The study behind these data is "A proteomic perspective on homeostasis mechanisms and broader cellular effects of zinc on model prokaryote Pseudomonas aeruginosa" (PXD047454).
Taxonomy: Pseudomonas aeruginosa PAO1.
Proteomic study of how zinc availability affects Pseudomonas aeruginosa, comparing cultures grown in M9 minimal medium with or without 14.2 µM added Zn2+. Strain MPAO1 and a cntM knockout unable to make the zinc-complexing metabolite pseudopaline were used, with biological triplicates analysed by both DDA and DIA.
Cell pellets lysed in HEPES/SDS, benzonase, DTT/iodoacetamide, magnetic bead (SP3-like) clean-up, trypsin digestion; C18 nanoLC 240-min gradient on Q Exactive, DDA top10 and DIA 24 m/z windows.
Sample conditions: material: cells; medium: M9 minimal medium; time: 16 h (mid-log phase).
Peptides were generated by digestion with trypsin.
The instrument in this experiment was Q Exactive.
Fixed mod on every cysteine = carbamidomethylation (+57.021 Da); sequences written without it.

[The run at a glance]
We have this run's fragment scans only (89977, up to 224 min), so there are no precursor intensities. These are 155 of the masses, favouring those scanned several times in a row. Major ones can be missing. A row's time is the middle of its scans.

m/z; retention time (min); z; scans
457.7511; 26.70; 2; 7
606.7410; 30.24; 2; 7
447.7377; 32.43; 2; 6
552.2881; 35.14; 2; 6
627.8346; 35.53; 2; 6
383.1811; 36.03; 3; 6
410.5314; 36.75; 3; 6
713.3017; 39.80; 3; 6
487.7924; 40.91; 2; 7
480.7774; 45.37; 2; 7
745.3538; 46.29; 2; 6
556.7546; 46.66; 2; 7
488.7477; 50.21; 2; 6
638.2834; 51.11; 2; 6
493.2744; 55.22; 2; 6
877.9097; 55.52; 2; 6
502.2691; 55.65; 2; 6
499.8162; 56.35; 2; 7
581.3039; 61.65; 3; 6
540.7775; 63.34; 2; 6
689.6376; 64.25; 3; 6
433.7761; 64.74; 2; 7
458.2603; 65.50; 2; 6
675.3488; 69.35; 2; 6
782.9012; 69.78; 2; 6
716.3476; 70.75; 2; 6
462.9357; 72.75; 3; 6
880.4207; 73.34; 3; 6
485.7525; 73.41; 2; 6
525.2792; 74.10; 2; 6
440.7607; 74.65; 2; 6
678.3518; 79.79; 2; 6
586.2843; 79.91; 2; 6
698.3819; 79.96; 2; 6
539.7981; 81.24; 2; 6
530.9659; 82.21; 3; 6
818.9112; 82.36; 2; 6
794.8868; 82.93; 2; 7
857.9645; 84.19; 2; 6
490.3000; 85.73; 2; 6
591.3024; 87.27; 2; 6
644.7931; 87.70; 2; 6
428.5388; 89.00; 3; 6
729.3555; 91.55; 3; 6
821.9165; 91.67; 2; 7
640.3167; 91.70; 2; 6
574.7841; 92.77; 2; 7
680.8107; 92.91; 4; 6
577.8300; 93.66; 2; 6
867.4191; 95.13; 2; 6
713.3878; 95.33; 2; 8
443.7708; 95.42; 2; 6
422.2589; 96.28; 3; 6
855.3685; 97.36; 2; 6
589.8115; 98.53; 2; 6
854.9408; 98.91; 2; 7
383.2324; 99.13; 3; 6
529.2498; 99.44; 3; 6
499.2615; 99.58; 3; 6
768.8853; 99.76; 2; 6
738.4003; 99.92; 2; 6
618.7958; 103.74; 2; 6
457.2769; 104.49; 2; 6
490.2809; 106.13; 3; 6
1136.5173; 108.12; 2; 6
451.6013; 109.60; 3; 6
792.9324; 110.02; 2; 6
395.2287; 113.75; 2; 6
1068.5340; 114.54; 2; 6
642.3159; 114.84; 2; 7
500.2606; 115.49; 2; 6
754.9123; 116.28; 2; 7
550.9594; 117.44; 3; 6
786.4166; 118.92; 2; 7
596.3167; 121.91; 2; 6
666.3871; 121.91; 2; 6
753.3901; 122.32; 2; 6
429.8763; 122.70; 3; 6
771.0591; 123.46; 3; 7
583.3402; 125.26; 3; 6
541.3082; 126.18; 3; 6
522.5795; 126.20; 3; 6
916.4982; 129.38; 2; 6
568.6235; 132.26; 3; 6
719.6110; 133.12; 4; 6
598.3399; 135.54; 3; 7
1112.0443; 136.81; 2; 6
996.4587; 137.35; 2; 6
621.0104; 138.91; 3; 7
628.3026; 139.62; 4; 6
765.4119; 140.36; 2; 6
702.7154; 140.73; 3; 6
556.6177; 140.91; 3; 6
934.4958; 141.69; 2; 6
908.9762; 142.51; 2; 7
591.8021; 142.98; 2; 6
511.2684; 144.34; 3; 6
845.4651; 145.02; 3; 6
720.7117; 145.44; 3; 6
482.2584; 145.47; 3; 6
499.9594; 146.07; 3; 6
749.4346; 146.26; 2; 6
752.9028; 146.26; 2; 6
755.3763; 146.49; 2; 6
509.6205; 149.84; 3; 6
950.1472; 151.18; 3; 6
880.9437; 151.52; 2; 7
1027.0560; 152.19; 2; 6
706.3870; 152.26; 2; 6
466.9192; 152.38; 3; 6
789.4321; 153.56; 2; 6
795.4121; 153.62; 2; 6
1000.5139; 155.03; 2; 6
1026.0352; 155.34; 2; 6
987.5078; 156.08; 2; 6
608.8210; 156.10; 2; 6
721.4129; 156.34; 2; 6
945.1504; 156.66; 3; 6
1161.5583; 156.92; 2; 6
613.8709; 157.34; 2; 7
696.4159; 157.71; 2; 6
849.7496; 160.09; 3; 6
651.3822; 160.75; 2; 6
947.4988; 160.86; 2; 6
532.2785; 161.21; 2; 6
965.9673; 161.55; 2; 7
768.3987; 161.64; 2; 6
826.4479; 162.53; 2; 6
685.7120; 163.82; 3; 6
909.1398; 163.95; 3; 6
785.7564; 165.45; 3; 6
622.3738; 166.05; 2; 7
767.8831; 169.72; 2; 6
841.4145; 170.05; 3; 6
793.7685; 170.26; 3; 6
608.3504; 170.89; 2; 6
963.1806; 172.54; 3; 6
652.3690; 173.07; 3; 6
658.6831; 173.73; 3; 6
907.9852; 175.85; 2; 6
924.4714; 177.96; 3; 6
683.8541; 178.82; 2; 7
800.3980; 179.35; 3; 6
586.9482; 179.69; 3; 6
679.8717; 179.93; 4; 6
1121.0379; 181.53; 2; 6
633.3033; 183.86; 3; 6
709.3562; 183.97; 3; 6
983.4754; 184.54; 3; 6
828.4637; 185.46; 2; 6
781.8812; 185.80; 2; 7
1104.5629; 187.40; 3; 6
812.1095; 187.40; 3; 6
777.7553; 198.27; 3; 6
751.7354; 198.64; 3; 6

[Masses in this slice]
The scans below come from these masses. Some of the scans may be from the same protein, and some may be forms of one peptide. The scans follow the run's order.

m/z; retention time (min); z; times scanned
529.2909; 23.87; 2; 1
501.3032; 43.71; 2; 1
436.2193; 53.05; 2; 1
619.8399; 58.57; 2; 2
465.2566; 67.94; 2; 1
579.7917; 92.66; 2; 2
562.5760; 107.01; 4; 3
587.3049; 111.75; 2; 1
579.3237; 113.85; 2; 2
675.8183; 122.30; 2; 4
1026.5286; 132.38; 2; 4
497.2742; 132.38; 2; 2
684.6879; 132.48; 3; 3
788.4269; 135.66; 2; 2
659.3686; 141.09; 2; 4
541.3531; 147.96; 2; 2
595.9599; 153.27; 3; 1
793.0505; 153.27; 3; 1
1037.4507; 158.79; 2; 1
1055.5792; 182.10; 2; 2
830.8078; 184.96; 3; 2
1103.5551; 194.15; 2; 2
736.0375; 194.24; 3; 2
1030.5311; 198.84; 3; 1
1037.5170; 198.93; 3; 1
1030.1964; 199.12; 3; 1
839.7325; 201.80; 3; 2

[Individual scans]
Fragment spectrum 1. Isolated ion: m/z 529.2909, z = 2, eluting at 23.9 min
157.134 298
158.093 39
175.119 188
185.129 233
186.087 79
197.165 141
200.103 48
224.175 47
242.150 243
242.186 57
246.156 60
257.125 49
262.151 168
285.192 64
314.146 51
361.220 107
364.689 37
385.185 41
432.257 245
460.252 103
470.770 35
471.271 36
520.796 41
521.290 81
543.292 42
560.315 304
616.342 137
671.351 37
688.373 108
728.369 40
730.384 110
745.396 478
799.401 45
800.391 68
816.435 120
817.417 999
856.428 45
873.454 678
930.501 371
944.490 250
Proposed peptide: LAGAGQQAVSR [very high, 99%]
Fragment assignments:
175.119 → y1
262.151 → y2
361.220 → y3
432.257 → y4
560.315 → y5
688.373 → y6
745.396 → y7
816.435 → y8
873.454 → y9
944.490 → y10
185.129 → b2
242.150 → b3
158.093 → y1-NH3
543.292 → y5-NH3
671.351 → y6-NH3
728.369 → y7-NH3
364.689 → y7-NH3++
799.401 → y8-NH3
856.428 → y9-NH3
157.134 → a2
186.087 → internal GQ
200.103 → internal QA
257.125 → internal QQ
314.146 → internal GQQ
385.185 → internal AGQQ

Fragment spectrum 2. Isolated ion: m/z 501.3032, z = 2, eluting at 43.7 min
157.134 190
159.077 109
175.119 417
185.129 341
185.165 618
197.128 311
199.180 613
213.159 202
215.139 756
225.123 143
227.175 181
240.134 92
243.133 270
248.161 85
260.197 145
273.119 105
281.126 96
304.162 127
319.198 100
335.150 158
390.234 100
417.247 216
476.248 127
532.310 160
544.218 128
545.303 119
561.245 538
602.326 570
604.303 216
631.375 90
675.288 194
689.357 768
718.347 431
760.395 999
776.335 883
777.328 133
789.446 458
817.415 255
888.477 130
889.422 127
Proposed peptide: IVGTVAAAATK [very high, 99%]
Fragment assignments:
248.161 → y2
319.198 → y3
390.234 → y4
532.310 → y6
631.375 → y7
789.446 → y9
213.159 → b2
185.165 → a2
Probably mixed in: ELASGQLER [z=2] - y1 175.119, b2 243.133, y2 304.162, y3 417.247, y4 545.303, y5 602.326, y6 689.357, y7 760.395

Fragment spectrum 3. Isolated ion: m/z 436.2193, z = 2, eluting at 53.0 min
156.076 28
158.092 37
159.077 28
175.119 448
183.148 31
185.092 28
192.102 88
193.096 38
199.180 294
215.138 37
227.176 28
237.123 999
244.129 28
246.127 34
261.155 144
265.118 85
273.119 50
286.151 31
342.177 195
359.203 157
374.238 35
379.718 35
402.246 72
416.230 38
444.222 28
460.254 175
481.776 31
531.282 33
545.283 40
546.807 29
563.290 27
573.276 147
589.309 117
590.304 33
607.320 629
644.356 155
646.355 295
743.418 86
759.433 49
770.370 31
Proposed peptide: TYFTPSR [very high, 99%]
Fragment assignments:
175.119 → y1
359.203 → y3
460.254 → y4
607.320 → y5
265.118 → b2
158.092 → y1-NH3
342.177 → y3-NH3
589.309 → y5-H2O
237.123 → a2
185.092 → internal PS

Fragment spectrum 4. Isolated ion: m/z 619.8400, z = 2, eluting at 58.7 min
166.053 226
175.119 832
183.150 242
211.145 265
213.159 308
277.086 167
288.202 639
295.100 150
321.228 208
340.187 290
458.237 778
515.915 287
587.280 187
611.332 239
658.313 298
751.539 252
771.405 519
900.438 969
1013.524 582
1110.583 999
Proposed peptide: KPLELAEPGER [very high, 99%]
Fragment assignments:
175.119 → y1
458.237 → y4
587.280 → y5
658.313 → y6
771.405 → y7
900.438 → y8
1013.524 → y9
1110.583 → y10
321.228 → b3-H2O
611.332 → parent-NH3++
183.150 → internal PL-CO
211.145 → internal PL
340.187 → internal PLE

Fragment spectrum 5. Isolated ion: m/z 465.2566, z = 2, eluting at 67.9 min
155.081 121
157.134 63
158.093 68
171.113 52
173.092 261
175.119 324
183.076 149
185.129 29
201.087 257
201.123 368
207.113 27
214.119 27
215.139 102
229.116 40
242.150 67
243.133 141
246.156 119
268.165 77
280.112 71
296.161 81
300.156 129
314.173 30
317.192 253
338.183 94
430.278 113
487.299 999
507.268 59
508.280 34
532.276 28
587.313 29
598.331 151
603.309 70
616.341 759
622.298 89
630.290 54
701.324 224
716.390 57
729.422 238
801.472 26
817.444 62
Proposed peptide: EALEGLAAR [very high, 99%]
Fragment assignments:
175.119 → y1
246.156 → y2
317.192 → y3
430.278 → y4
487.299 → y5
616.341 → y6
729.422 → y7
201.087 → b2
314.173 → b3
158.093 → y1-NH3
598.331 → y6-H2O
183.076 → b2-H2O
296.161 → b3-H2O
173.092 → a2
157.134 → internal AL-CO
171.113 → internal GL
185.129 → internal AL
215.139 → internal LE-CO
242.150 → internal GLA
243.133 → internal LE
300.156 → internal LEG

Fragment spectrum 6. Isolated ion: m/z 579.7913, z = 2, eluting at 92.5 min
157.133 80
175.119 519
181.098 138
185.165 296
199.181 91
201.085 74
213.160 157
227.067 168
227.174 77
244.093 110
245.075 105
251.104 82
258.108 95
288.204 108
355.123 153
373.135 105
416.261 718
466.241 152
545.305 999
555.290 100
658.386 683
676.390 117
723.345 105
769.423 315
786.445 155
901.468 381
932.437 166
Proposed peptide: GAEDQLEGALR [very high, 99%]
Fragment assignments:
175.119 → y1
288.204 → y2
416.261 → y4
545.305 → y5
658.386 → y6
786.445 → y7
901.468 → y8
258.108 → b3
373.135 → b4
769.423 → y7-NH3
355.123 → b4-H2O
201.085 → internal AE
227.067 → internal ED-H2O
244.093 → internal DQ
245.075 → internal ED

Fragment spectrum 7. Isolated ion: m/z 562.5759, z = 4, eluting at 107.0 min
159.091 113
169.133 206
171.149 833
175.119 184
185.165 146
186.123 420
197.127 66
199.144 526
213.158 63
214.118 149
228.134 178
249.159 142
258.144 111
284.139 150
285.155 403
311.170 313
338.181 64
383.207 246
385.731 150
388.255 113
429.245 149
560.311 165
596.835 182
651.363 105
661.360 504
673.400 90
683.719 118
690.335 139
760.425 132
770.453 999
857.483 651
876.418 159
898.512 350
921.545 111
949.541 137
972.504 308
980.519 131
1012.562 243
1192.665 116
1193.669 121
Proposed peptide: VVVLGRPPESLKDPVTASVQR [high, 90%]
Fragment assignments:
175.119 → y1
560.311 → y5
661.360 → y6
760.425 → y7
857.483 → y8
429.245 → y8++
972.504 → y9
683.719 → y19+++
199.144 → b2
171.149 → a2
258.144 → internal ASV

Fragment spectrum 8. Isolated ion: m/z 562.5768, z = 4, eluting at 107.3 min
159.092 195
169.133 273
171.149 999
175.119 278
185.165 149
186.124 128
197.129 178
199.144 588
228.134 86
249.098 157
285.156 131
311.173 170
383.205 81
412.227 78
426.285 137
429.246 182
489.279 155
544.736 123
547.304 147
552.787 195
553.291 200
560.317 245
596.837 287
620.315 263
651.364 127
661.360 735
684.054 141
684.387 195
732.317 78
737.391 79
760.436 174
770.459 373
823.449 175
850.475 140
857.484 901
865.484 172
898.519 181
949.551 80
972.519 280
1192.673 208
Same precursor as scan 7 and at about the same time. Shared peaks include that scan's b2, y1, y5, y6, y7, y8, y8++ and y9.
Proposed peptide: VVVLGRPPESLKDPVTASVQR [high, 90%]
Fragment assignments:
175.119 → y1
489.279 → y4
560.317 → y5
661.360 → y6
760.436 → y7
857.484 → y8
429.246 → y8++
972.519 → y9
199.144 → b2
171.149 → a2
169.133 → internal PV-CO
197.129 → internal PV
228.134 → internal VQ
426.285 → internal VLGR

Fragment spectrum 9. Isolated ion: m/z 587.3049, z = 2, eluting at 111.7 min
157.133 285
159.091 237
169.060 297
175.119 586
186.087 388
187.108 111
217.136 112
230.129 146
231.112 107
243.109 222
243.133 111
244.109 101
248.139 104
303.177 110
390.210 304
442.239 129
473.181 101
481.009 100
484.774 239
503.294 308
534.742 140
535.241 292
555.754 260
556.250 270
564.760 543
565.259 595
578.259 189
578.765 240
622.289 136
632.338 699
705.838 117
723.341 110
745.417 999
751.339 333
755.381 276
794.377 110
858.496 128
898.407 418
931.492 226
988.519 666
Proposed peptide: GQGWIELSGAR [very high, 99%]
Fragment assignments:
175.119 → y1
303.177 → y3
390.210 → y4
503.294 → y5
632.338 → y6
745.417 → y7
931.492 → y8
988.519 → y9
186.087 → b2
243.109 → b3
169.060 → b2-NH3
243.133 → internal IE
244.109 → internal GW
159.091 → imm(W)

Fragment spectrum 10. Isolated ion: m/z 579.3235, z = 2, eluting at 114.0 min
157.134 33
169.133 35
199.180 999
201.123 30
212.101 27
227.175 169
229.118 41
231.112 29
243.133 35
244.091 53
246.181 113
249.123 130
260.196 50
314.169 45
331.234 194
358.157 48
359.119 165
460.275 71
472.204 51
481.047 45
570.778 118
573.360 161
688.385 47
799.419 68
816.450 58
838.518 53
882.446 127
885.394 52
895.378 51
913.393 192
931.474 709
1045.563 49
Proposed peptide: LIDQDLEALK [very high, 99%]
Fragment assignments:
260.196 → y2
331.234 → y3
460.275 → y4
573.360 → y5
688.385 → y6
816.450 → y7
931.474 → y8
227.175 → b2
799.419 → y7-NH3
199.180 → a2
201.123 → internal ID-CO
229.118 → internal ID
243.133 → internal LE
244.091 → internal DQ
314.169 → internal LEA
358.157 → internal DLE
359.119 → internal DQD
472.204 → internal IDQD

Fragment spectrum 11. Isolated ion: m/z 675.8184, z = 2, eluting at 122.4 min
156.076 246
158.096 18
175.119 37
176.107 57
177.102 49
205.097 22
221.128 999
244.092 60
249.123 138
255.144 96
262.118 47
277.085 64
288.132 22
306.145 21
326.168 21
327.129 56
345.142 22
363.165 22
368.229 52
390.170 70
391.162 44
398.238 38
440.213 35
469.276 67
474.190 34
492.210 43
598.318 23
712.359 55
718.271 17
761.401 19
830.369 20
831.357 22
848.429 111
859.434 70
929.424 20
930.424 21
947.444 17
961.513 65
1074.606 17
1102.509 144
Proposed peptide: no reliable match

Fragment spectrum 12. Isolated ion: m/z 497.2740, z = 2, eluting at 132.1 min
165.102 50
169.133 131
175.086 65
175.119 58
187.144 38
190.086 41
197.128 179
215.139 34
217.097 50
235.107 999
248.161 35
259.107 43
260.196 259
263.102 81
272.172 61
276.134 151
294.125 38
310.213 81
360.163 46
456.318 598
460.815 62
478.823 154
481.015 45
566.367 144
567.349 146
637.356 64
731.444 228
Proposed peptide: DFFQPVLK [high, 90%]
Fragment assignments:
260.196 → y2
456.318 → y4
731.444 → y6
263.102 → b2
567.349 → y5-NH3
235.107 → a2
169.133 → internal PV-CO
197.128 → internal PV
276.134 → internal FQ
310.213 → internal PVL

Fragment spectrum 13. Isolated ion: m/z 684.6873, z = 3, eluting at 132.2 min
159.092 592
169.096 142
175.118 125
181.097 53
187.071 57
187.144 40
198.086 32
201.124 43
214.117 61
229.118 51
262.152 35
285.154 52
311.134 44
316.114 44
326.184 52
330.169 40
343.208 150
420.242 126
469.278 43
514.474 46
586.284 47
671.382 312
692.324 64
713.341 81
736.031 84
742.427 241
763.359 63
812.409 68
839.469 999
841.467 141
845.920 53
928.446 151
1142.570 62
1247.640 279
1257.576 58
Proposed peptide: AAAAEGELVQSWPAGSALPAR [high, 90%]
Fragment assignments:
175.118 → y1
343.208 → y3
671.382 → y7
742.427 → y8
839.469 → y9
420.242 → y9++
214.117 → b3
285.154 → b4
713.341 → b8
812.409 → b9
326.184 → y3-NH3
169.096 → internal PA
187.071 → internal EG
316.114 → internal EGE
159.092 → imm(W)

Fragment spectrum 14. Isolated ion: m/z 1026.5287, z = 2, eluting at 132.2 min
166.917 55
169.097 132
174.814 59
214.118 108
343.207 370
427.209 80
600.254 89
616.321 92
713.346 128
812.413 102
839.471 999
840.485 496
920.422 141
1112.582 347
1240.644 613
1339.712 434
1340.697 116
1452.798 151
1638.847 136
The same neutral mass as scan 13, in a different charge state and at about the same time. The peaks in common include that scan's b3, b8, b9, y3 and y9.
Proposed peptide: AAAAEGELVQSWPAGSALPAR [high, 90%]
Fragment assignments:
343.207 → y3
839.471 → y9
1112.582 → y11
1240.644 → y12
1339.712 → y13
1452.798 → y14
1638.847 → y16
214.118 → b3
600.254 → b7
713.346 → b8
812.413 → b9
169.097 → internal PA

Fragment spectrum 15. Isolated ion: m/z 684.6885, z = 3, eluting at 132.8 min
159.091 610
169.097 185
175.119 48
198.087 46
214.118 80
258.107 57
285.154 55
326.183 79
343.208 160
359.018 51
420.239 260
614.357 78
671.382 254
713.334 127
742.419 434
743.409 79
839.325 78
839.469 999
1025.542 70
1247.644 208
The same neutral mass as scan 14, in a different charge state. The peaks in common include scan 14's b3, b8, y3 and y9.
Proposed peptide: AAAAEGELVQSWPAGSALPAR [very high, 99%]
Fragment assignments:
175.119 → y1
343.208 → y3
614.357 → y6
671.382 → y7
742.419 → y8
839.469 → y9
420.239 → y9++
1025.542 → y10
214.118 → b3
285.154 → b4
713.334 → b8
326.183 → y3-NH3
169.097 → internal PA
258.107 → internal AEG
159.091 → imm(W)

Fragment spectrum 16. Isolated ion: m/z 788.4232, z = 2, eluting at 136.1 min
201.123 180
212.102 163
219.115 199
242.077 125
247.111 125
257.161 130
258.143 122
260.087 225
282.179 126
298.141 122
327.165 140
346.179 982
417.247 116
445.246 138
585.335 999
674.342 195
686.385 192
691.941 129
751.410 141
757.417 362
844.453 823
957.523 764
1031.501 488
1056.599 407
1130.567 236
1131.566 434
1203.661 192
Proposed peptide: GDSLFVLSATPNVQK [very high, 99%]
Fragment assignments:
585.335 → y5
686.385 → y6
757.417 → y7
844.453 → y8
957.523 → y9
1056.599 → y10
1203.661 → y11
260.087 → b3
257.161 → y2-H2O
258.143 → y2-NH3
751.410 → y14-NH3++
242.077 → b3-H2O
201.123 → internal SL
212.102 → internal PN
Probably mixed in: VVM[Oxidation]VVEEVAADELR [z=2] - b3 346.179, y3 417.247, b4 445.246, y6 674.342, y9 1031.501, y10 1130.567

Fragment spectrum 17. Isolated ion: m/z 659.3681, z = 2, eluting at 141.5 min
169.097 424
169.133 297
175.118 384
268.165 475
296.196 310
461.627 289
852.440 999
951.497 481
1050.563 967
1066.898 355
Proposed peptide: APVVVSQLWYR [very high, 99%]
Fragment assignments:
175.118 → y1
852.440 → y6
951.497 → y7
1050.563 → y8
169.097 → b2
268.165 → b3
296.196 → internal PVV

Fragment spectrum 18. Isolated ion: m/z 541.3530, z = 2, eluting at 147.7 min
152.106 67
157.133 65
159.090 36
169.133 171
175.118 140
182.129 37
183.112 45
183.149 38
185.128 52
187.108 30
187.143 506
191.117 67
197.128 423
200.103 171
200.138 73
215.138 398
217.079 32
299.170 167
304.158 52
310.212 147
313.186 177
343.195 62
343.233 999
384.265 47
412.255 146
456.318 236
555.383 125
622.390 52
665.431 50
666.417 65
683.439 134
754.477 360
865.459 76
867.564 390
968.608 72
Proposed peptide: LTLAQVLPVK [very high, 99%]
Fragment assignments:
343.233 → y3
456.318 → y4
555.383 → y5
683.439 → y6
754.477 → y7
867.564 → y8
968.608 → y9
215.138 → b2
666.417 → y6-NH3
197.128 → b2-H2O
310.212 → b3-H2O
187.143 → a2
157.133 → internal LA-CO
185.128 → internal LA
200.103 → internal AQ
299.170 → internal AQV
313.186 → internal LAQ
412.255 → internal LAQV

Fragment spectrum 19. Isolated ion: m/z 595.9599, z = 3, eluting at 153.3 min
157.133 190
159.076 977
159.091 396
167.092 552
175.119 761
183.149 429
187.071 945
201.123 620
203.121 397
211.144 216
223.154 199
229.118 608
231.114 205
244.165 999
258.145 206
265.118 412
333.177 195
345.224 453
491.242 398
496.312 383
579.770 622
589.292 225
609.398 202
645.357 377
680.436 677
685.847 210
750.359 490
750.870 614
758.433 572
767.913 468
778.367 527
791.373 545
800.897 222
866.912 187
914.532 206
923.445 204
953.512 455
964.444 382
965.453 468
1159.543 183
Proposed peptide: unknown

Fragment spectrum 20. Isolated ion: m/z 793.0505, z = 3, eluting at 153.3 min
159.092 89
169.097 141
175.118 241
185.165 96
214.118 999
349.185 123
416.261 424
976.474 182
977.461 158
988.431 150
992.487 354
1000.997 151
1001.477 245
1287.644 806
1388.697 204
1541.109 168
Proposed peptide: AAAYPASGYHTPTIGWMADLQR [high, 90%]
Fragment assignments:
175.118 → y1
416.261 → y3
976.474 → y8
1287.644 → y11
1388.697 → y12
1000.997 → y18++
214.118 → b3
992.487 → y18-NH3++
169.097 → internal PA
159.092 → imm(W)

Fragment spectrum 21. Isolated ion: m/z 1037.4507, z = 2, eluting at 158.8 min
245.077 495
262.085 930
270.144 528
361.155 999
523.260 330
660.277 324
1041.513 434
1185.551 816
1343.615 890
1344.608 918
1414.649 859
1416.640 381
Proposed peptide: DEVGQMASAFNAMQAGYQR [high, 90%]
Fragment assignments:
523.260 → y4
1185.551 → y10
1343.615 → y12
1414.649 → y13
245.077 → b2
660.277 → b6
361.155 → internal MASA
1344.608 → y12 isotope

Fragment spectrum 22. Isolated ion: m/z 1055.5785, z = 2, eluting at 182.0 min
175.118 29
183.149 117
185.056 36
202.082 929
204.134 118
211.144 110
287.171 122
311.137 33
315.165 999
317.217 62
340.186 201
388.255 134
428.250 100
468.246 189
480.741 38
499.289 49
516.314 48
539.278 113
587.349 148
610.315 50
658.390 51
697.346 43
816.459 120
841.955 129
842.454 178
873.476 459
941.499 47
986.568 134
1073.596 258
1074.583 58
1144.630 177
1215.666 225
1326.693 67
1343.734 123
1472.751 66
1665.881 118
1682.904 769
Proposed peptide: SNLLPLEQAASLGGTAAQALGK [very high, 99%]
Fragment assignments:
204.134 → y2
317.217 → y3
388.255 → y4
516.314 → y5
587.349 → y6
658.390 → y7
816.459 → y9
873.476 → y10
986.568 → y11
1073.596 → y12
1144.630 → y13
1215.666 → y14
1343.734 → y15
1472.751 → y16
1682.904 → y18
841.955 → y18++
202.082 → b2
315.165 → b3
428.250 → b4
499.289 → y5-NH3
1326.693 → y15-NH3
1665.881 → y18-NH3
185.056 → b2-NH3
287.171 → a3
183.149 → internal LP-CO
211.144 → internal LP
340.186 → internal PLE
468.246 → internal PLEQ
539.278 → internal PLEQA
610.315 → internal PLEQAA
842.454 → y18++ isotope

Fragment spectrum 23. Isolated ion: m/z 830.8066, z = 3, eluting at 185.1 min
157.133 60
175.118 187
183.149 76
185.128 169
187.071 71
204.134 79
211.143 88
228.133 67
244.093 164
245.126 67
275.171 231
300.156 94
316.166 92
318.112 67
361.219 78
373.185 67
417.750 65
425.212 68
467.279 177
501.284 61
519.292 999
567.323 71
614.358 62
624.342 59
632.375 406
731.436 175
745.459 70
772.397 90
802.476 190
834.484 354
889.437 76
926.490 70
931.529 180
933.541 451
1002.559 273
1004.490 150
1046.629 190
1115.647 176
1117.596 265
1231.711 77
Proposed peptide: VRPVDGPLVIGGSGALAEAVLPFAGK [very high, 99%]
Fragment assignments:
204.134 → y2
275.171 → y3
519.292 → y5
632.375 → y6
731.436 → y7
802.476 → y8
931.529 → y9
1002.559 → y10
1115.647 → y11
567.323 → b5
624.342 → b6
834.484 → b8
417.750 → b8++
933.541 → b9
467.279 → b9++
1046.629 → b10
157.133 → internal AL-CO
183.149 → internal PL-CO
185.128 → internal AL
211.143 → internal PL
228.133 → internal IGG
245.126 → internal PF
300.156 → internal EAV
316.166 → internal PFA
373.185 → internal PFAG

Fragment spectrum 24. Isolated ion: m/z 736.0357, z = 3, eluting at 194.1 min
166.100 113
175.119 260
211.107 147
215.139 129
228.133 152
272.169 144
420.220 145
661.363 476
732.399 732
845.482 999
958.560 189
Proposed peptide: VQDSTDEITQMILALQSGTR [high, 90%]
Fragment assignments:
175.119 → y1
420.220 → y4
661.363 → y6
732.399 → y7
845.482 → y8
958.560 → y9
228.133 → b2
211.107 → b2-NH3
215.139 → internal IT

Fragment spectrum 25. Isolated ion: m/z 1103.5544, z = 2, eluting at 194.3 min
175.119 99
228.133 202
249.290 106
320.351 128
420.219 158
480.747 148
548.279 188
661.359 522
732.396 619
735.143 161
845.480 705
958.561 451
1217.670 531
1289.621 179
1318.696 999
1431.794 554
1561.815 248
The same neutral mass as scan 24, in a different charge state and at about the same time. Shared peaks include that scan's b2, y1, y4, y6, y7, y8 and y9.
Proposed peptide: VQDSTDEITQMILALQSGTR [very high, 99%]
Fragment assignments:
175.119 → y1
420.219 → y4
548.279 → y5
661.359 → y6
732.396 → y7
845.480 → y8
958.561 → y9
1217.670 → y11
1318.696 → y12
1431.794 → y13
228.133 → b2

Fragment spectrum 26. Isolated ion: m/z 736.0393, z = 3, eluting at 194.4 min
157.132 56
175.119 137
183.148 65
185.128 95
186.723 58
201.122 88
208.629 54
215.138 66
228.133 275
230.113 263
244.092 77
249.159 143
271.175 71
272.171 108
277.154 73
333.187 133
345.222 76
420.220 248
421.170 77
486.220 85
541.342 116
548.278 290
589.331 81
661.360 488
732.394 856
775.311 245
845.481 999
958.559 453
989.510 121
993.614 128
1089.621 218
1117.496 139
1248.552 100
Same neutral mass as scan 25, at another charge and at about the same time. Shared peaks include scan 25's b2, y1, y4, y5, y6, y7, y8 and y9.
Proposed peptide: VQDSTDEITQMILALQSGTR [very high, 99%]
Fragment assignments:
175.119 → y1
333.187 → y3
420.220 → y4
548.278 → y5
661.360 → y6
732.394 → y7
845.481 → y8
958.559 → y9
1089.621 → y10
228.133 → b2
775.311 → b7
1117.496 → b10
1248.552 → b11
157.132 → internal LA-CO
185.128 → internal LA
215.138 → internal IT
230.113 → internal TQ
244.092 → internal QD

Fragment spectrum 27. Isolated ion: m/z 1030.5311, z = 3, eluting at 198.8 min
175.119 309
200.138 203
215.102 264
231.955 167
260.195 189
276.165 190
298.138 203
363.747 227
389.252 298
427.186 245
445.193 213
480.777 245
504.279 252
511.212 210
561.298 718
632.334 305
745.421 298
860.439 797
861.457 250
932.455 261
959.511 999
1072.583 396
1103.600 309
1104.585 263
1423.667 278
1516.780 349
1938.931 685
Proposed peptide: DVTELTVQQTVESAATSQQLVDLAGDLTR selected as M+1 [high, 90%]
Fragment assignments:
175.119 → y1
276.165 → y2
389.252 → y3
504.279 → y4
561.298 → y5
632.334 → y6
745.421 → y7
860.439 → y8
959.511 → y9
1072.583 → y10
1516.780 → y14
215.102 → b2
445.193 → b4
298.138 → b3-H2O
427.186 → b4-H2O

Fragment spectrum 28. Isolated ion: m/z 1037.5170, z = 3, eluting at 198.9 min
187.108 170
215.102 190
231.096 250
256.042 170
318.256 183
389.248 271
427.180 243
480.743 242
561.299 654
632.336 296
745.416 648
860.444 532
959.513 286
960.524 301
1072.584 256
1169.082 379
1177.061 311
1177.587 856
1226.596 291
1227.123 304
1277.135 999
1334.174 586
Proposed peptide: DVTELTVQQTVESAATSQQLVDLAGDLTR with a sodium ion in place of a proton (+21.982 Da) (unlocalised) [low, 40%]; something unlisted [low, 60%]
Fragment assignments:
389.248 → y3
561.299 → y5
632.336 → y6
745.416 → y7
860.444 → y8
959.513 → y9
1072.584 → y10
1177.061 → y22++
1226.596 → y23++
1277.135 → y24++
215.102 → b2
427.180 → b4-H2O
187.108 → a2
231.096 → internal TE
960.524 → y9 isotope

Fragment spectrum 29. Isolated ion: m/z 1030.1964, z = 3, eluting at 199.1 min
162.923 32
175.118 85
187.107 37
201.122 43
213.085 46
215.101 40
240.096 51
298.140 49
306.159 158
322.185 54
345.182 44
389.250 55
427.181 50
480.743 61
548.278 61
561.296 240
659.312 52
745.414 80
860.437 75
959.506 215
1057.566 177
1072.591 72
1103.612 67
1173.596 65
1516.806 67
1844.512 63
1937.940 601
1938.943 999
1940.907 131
Proposed peptide: DVTELTVQQTVESAATSQQLVDLAGDLTR [high, 90%]
Fragment assignments:
175.118 → y1
389.250 → y3
561.296 → y5
745.414 → y7
860.437 → y8
959.506 → y9
1072.591 → y10
1516.806 → y14
215.101 → b2
659.312 → b6
298.140 → b3-H2O
427.181 → b4-H2O
187.107 → a2

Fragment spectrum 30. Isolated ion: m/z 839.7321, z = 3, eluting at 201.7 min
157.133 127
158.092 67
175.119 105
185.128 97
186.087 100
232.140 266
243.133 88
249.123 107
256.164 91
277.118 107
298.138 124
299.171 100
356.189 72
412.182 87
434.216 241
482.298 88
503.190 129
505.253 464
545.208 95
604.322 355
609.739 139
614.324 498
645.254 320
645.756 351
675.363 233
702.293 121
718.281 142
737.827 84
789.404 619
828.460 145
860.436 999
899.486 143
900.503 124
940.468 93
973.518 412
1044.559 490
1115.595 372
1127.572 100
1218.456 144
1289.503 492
Proposed peptide: ADGCVSQAGDAGEALAAIANAVAQMR [very high, 99%]
Fragment assignments:
175.119 → y1
434.216 → y3
505.253 → y4
604.322 → y5
675.363 → y6
789.404 → y7
860.436 → y8
973.518 → y9
1044.559 → y10
1115.595 → y11
503.190 → b5
718.281 → b7
1218.456 → b13
1289.503 → b14
158.092 → y1-NH3
157.133 → internal AL-CO
185.128 → internal AL
186.087 → internal AN
256.164 → internal ALA
299.171 → internal IAN
356.189 → internal ANAV

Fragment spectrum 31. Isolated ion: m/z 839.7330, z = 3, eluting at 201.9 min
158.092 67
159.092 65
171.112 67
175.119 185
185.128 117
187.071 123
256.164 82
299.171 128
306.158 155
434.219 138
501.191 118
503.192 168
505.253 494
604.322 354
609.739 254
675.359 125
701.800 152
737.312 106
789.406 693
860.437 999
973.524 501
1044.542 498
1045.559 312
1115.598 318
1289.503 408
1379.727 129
The same precursor as scan 30 and at about the same time. Shared peaks include scan 30's y3, y4, y5, y6, y7, y8, y9 and y11.
Proposed peptide: ADGCVSQAGDAGEALAAIANAVAQMR [very high, 99%]
Fragment assignments:
175.119 → y1
306.158 → y2
434.219 → y3
505.253 → y4
604.322 → y5
675.359 → y6
789.406 → y7
860.437 → y8
973.524 → y9
1115.598 → y11
187.071 → b2
503.192 → b5
1289.503 → b14
158.092 → y1-NH3
171.112 → internal AV
185.128 → internal AL
256.164 → internal ALA
299.171 → internal IAN

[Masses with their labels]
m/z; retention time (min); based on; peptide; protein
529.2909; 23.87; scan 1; LAGAGQQAVSR; Probable chemotaxis transducer (Q9HZX9)
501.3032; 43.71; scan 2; IVGTVAAAATK; Probable chemotaxis transducer (Q9HZX9)
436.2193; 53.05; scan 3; TYFTPSR; Probable zinc protease (Q9I6C2)
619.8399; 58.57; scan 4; KPLELAEPGER; Probable zinc protease (Q9I6C2)
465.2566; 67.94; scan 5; EALEGLAAR; Probable short-chain dehydrogenase (Q9HV22)
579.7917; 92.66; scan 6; GAEDQLEGALR; Probable short-chain dehydrogenase (Q9HV22)
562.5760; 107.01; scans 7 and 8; VVVLGRPPESLKDPVTASVQR; Probable short-chain dehydrogenase (Q9HV22)
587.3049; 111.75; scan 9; GQGWIELSGAR; Probable chemotaxis transducer (Q9HZX9)
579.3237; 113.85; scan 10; LIDQDLEALK; Probable zinc protease (Q9I6C2)
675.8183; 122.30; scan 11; not assigned; -
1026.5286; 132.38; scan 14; AAAAEGELVQSWPAGSALPAR; Probable chemotaxis transducer (Q9HZX9)
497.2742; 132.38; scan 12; DFFQPVLK; Probable short-chain dehydrogenase (Q9HV22)
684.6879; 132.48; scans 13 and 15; AAAAEGELVQSWPAGSALPAR; Probable chemotaxis transducer (Q9HZX9)
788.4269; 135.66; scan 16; GDSLFVLSATPNVQK; Probable zinc protease (Q9I6C2)
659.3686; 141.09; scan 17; APVVVSQLWYR; Probable zinc protease (Q9I6C2)
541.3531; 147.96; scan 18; LTLAQVLPVK; Probable zinc protease (Q9I6C2)
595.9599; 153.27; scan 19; not assigned; -
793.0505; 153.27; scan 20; AAAYPASGYHTPTIGWMADLQR; Probable zinc protease (Q9I6C2)
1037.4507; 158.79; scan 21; DEVGQMASAFNAMQAGYQR; Probable chemotaxis transducer (Q9HZX9)
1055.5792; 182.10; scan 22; SNLLPLEQAASLGGTAAQALGK; Probable chemotaxis transducer (Q9HZX9)
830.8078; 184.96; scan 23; VRPVDGPLVIGGSGALAEAVLPFAGK; Probable short-chain dehydrogenase (Q9HV22)
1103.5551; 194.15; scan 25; VQDSTDEITQMILALQSGTR; Probable chemotaxis transducer (Q9HZX9)
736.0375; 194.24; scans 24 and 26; VQDSTDEITQMILALQSGTR; Probable chemotaxis transducer (Q9HZX9)
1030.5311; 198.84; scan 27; DVTELTVQQTVESAATSQQLVDLAGDLTR selected as M+1; Probable chemotaxis transducer (Q9HZX9)
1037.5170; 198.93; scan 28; DVTELTVQQTVESAATSQQLVDLAGDLTR plus a sodium ion in place of a proton (+21.982 Da), site not determined (only a guess); Probable chemotaxis transducer (Q9HZX9), if the peptide is right
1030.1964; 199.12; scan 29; DVTELTVQQTVESAATSQQLVDLAGDLTR; Probable chemotaxis transducer (Q9HZX9)
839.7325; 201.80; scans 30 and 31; ADGCVSQAGDAGEALAAIANAVAQMR; Probable chemotaxis transducer (Q9HZX9)

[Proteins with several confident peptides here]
- Scans 1, 2, 9, 13, 14, 15, 21, 22, 24, 25, 26, 27, 29, 30 and 31: 9 peptides of Probable chemotaxis transducer (PA2867, Q9HZX9). These scans cover residues 47-100, 192-221, 281-291, 369-388, 401-426 and 455-483 of its 490 residues. Scan 28 may belong here too.
- Scans 3, 4, 10, 16, 17, 18 and 20: 7 peptides of Probable zinc protease (PA0372, Q9I6C2). These scans cover residues 58-68, 182-203, 256-266, 339-353, 418-427 and 440-456 of its 465 residues.
- Scans 5, 6, 7, 8, 12 and 23: 5 peptides of Probable short-chain dehydrogenase (PA4786, Q9HV22). These scans cover residues 37-62, 109-116, 124-144, 171-181 and 251-259 of its 451 residues.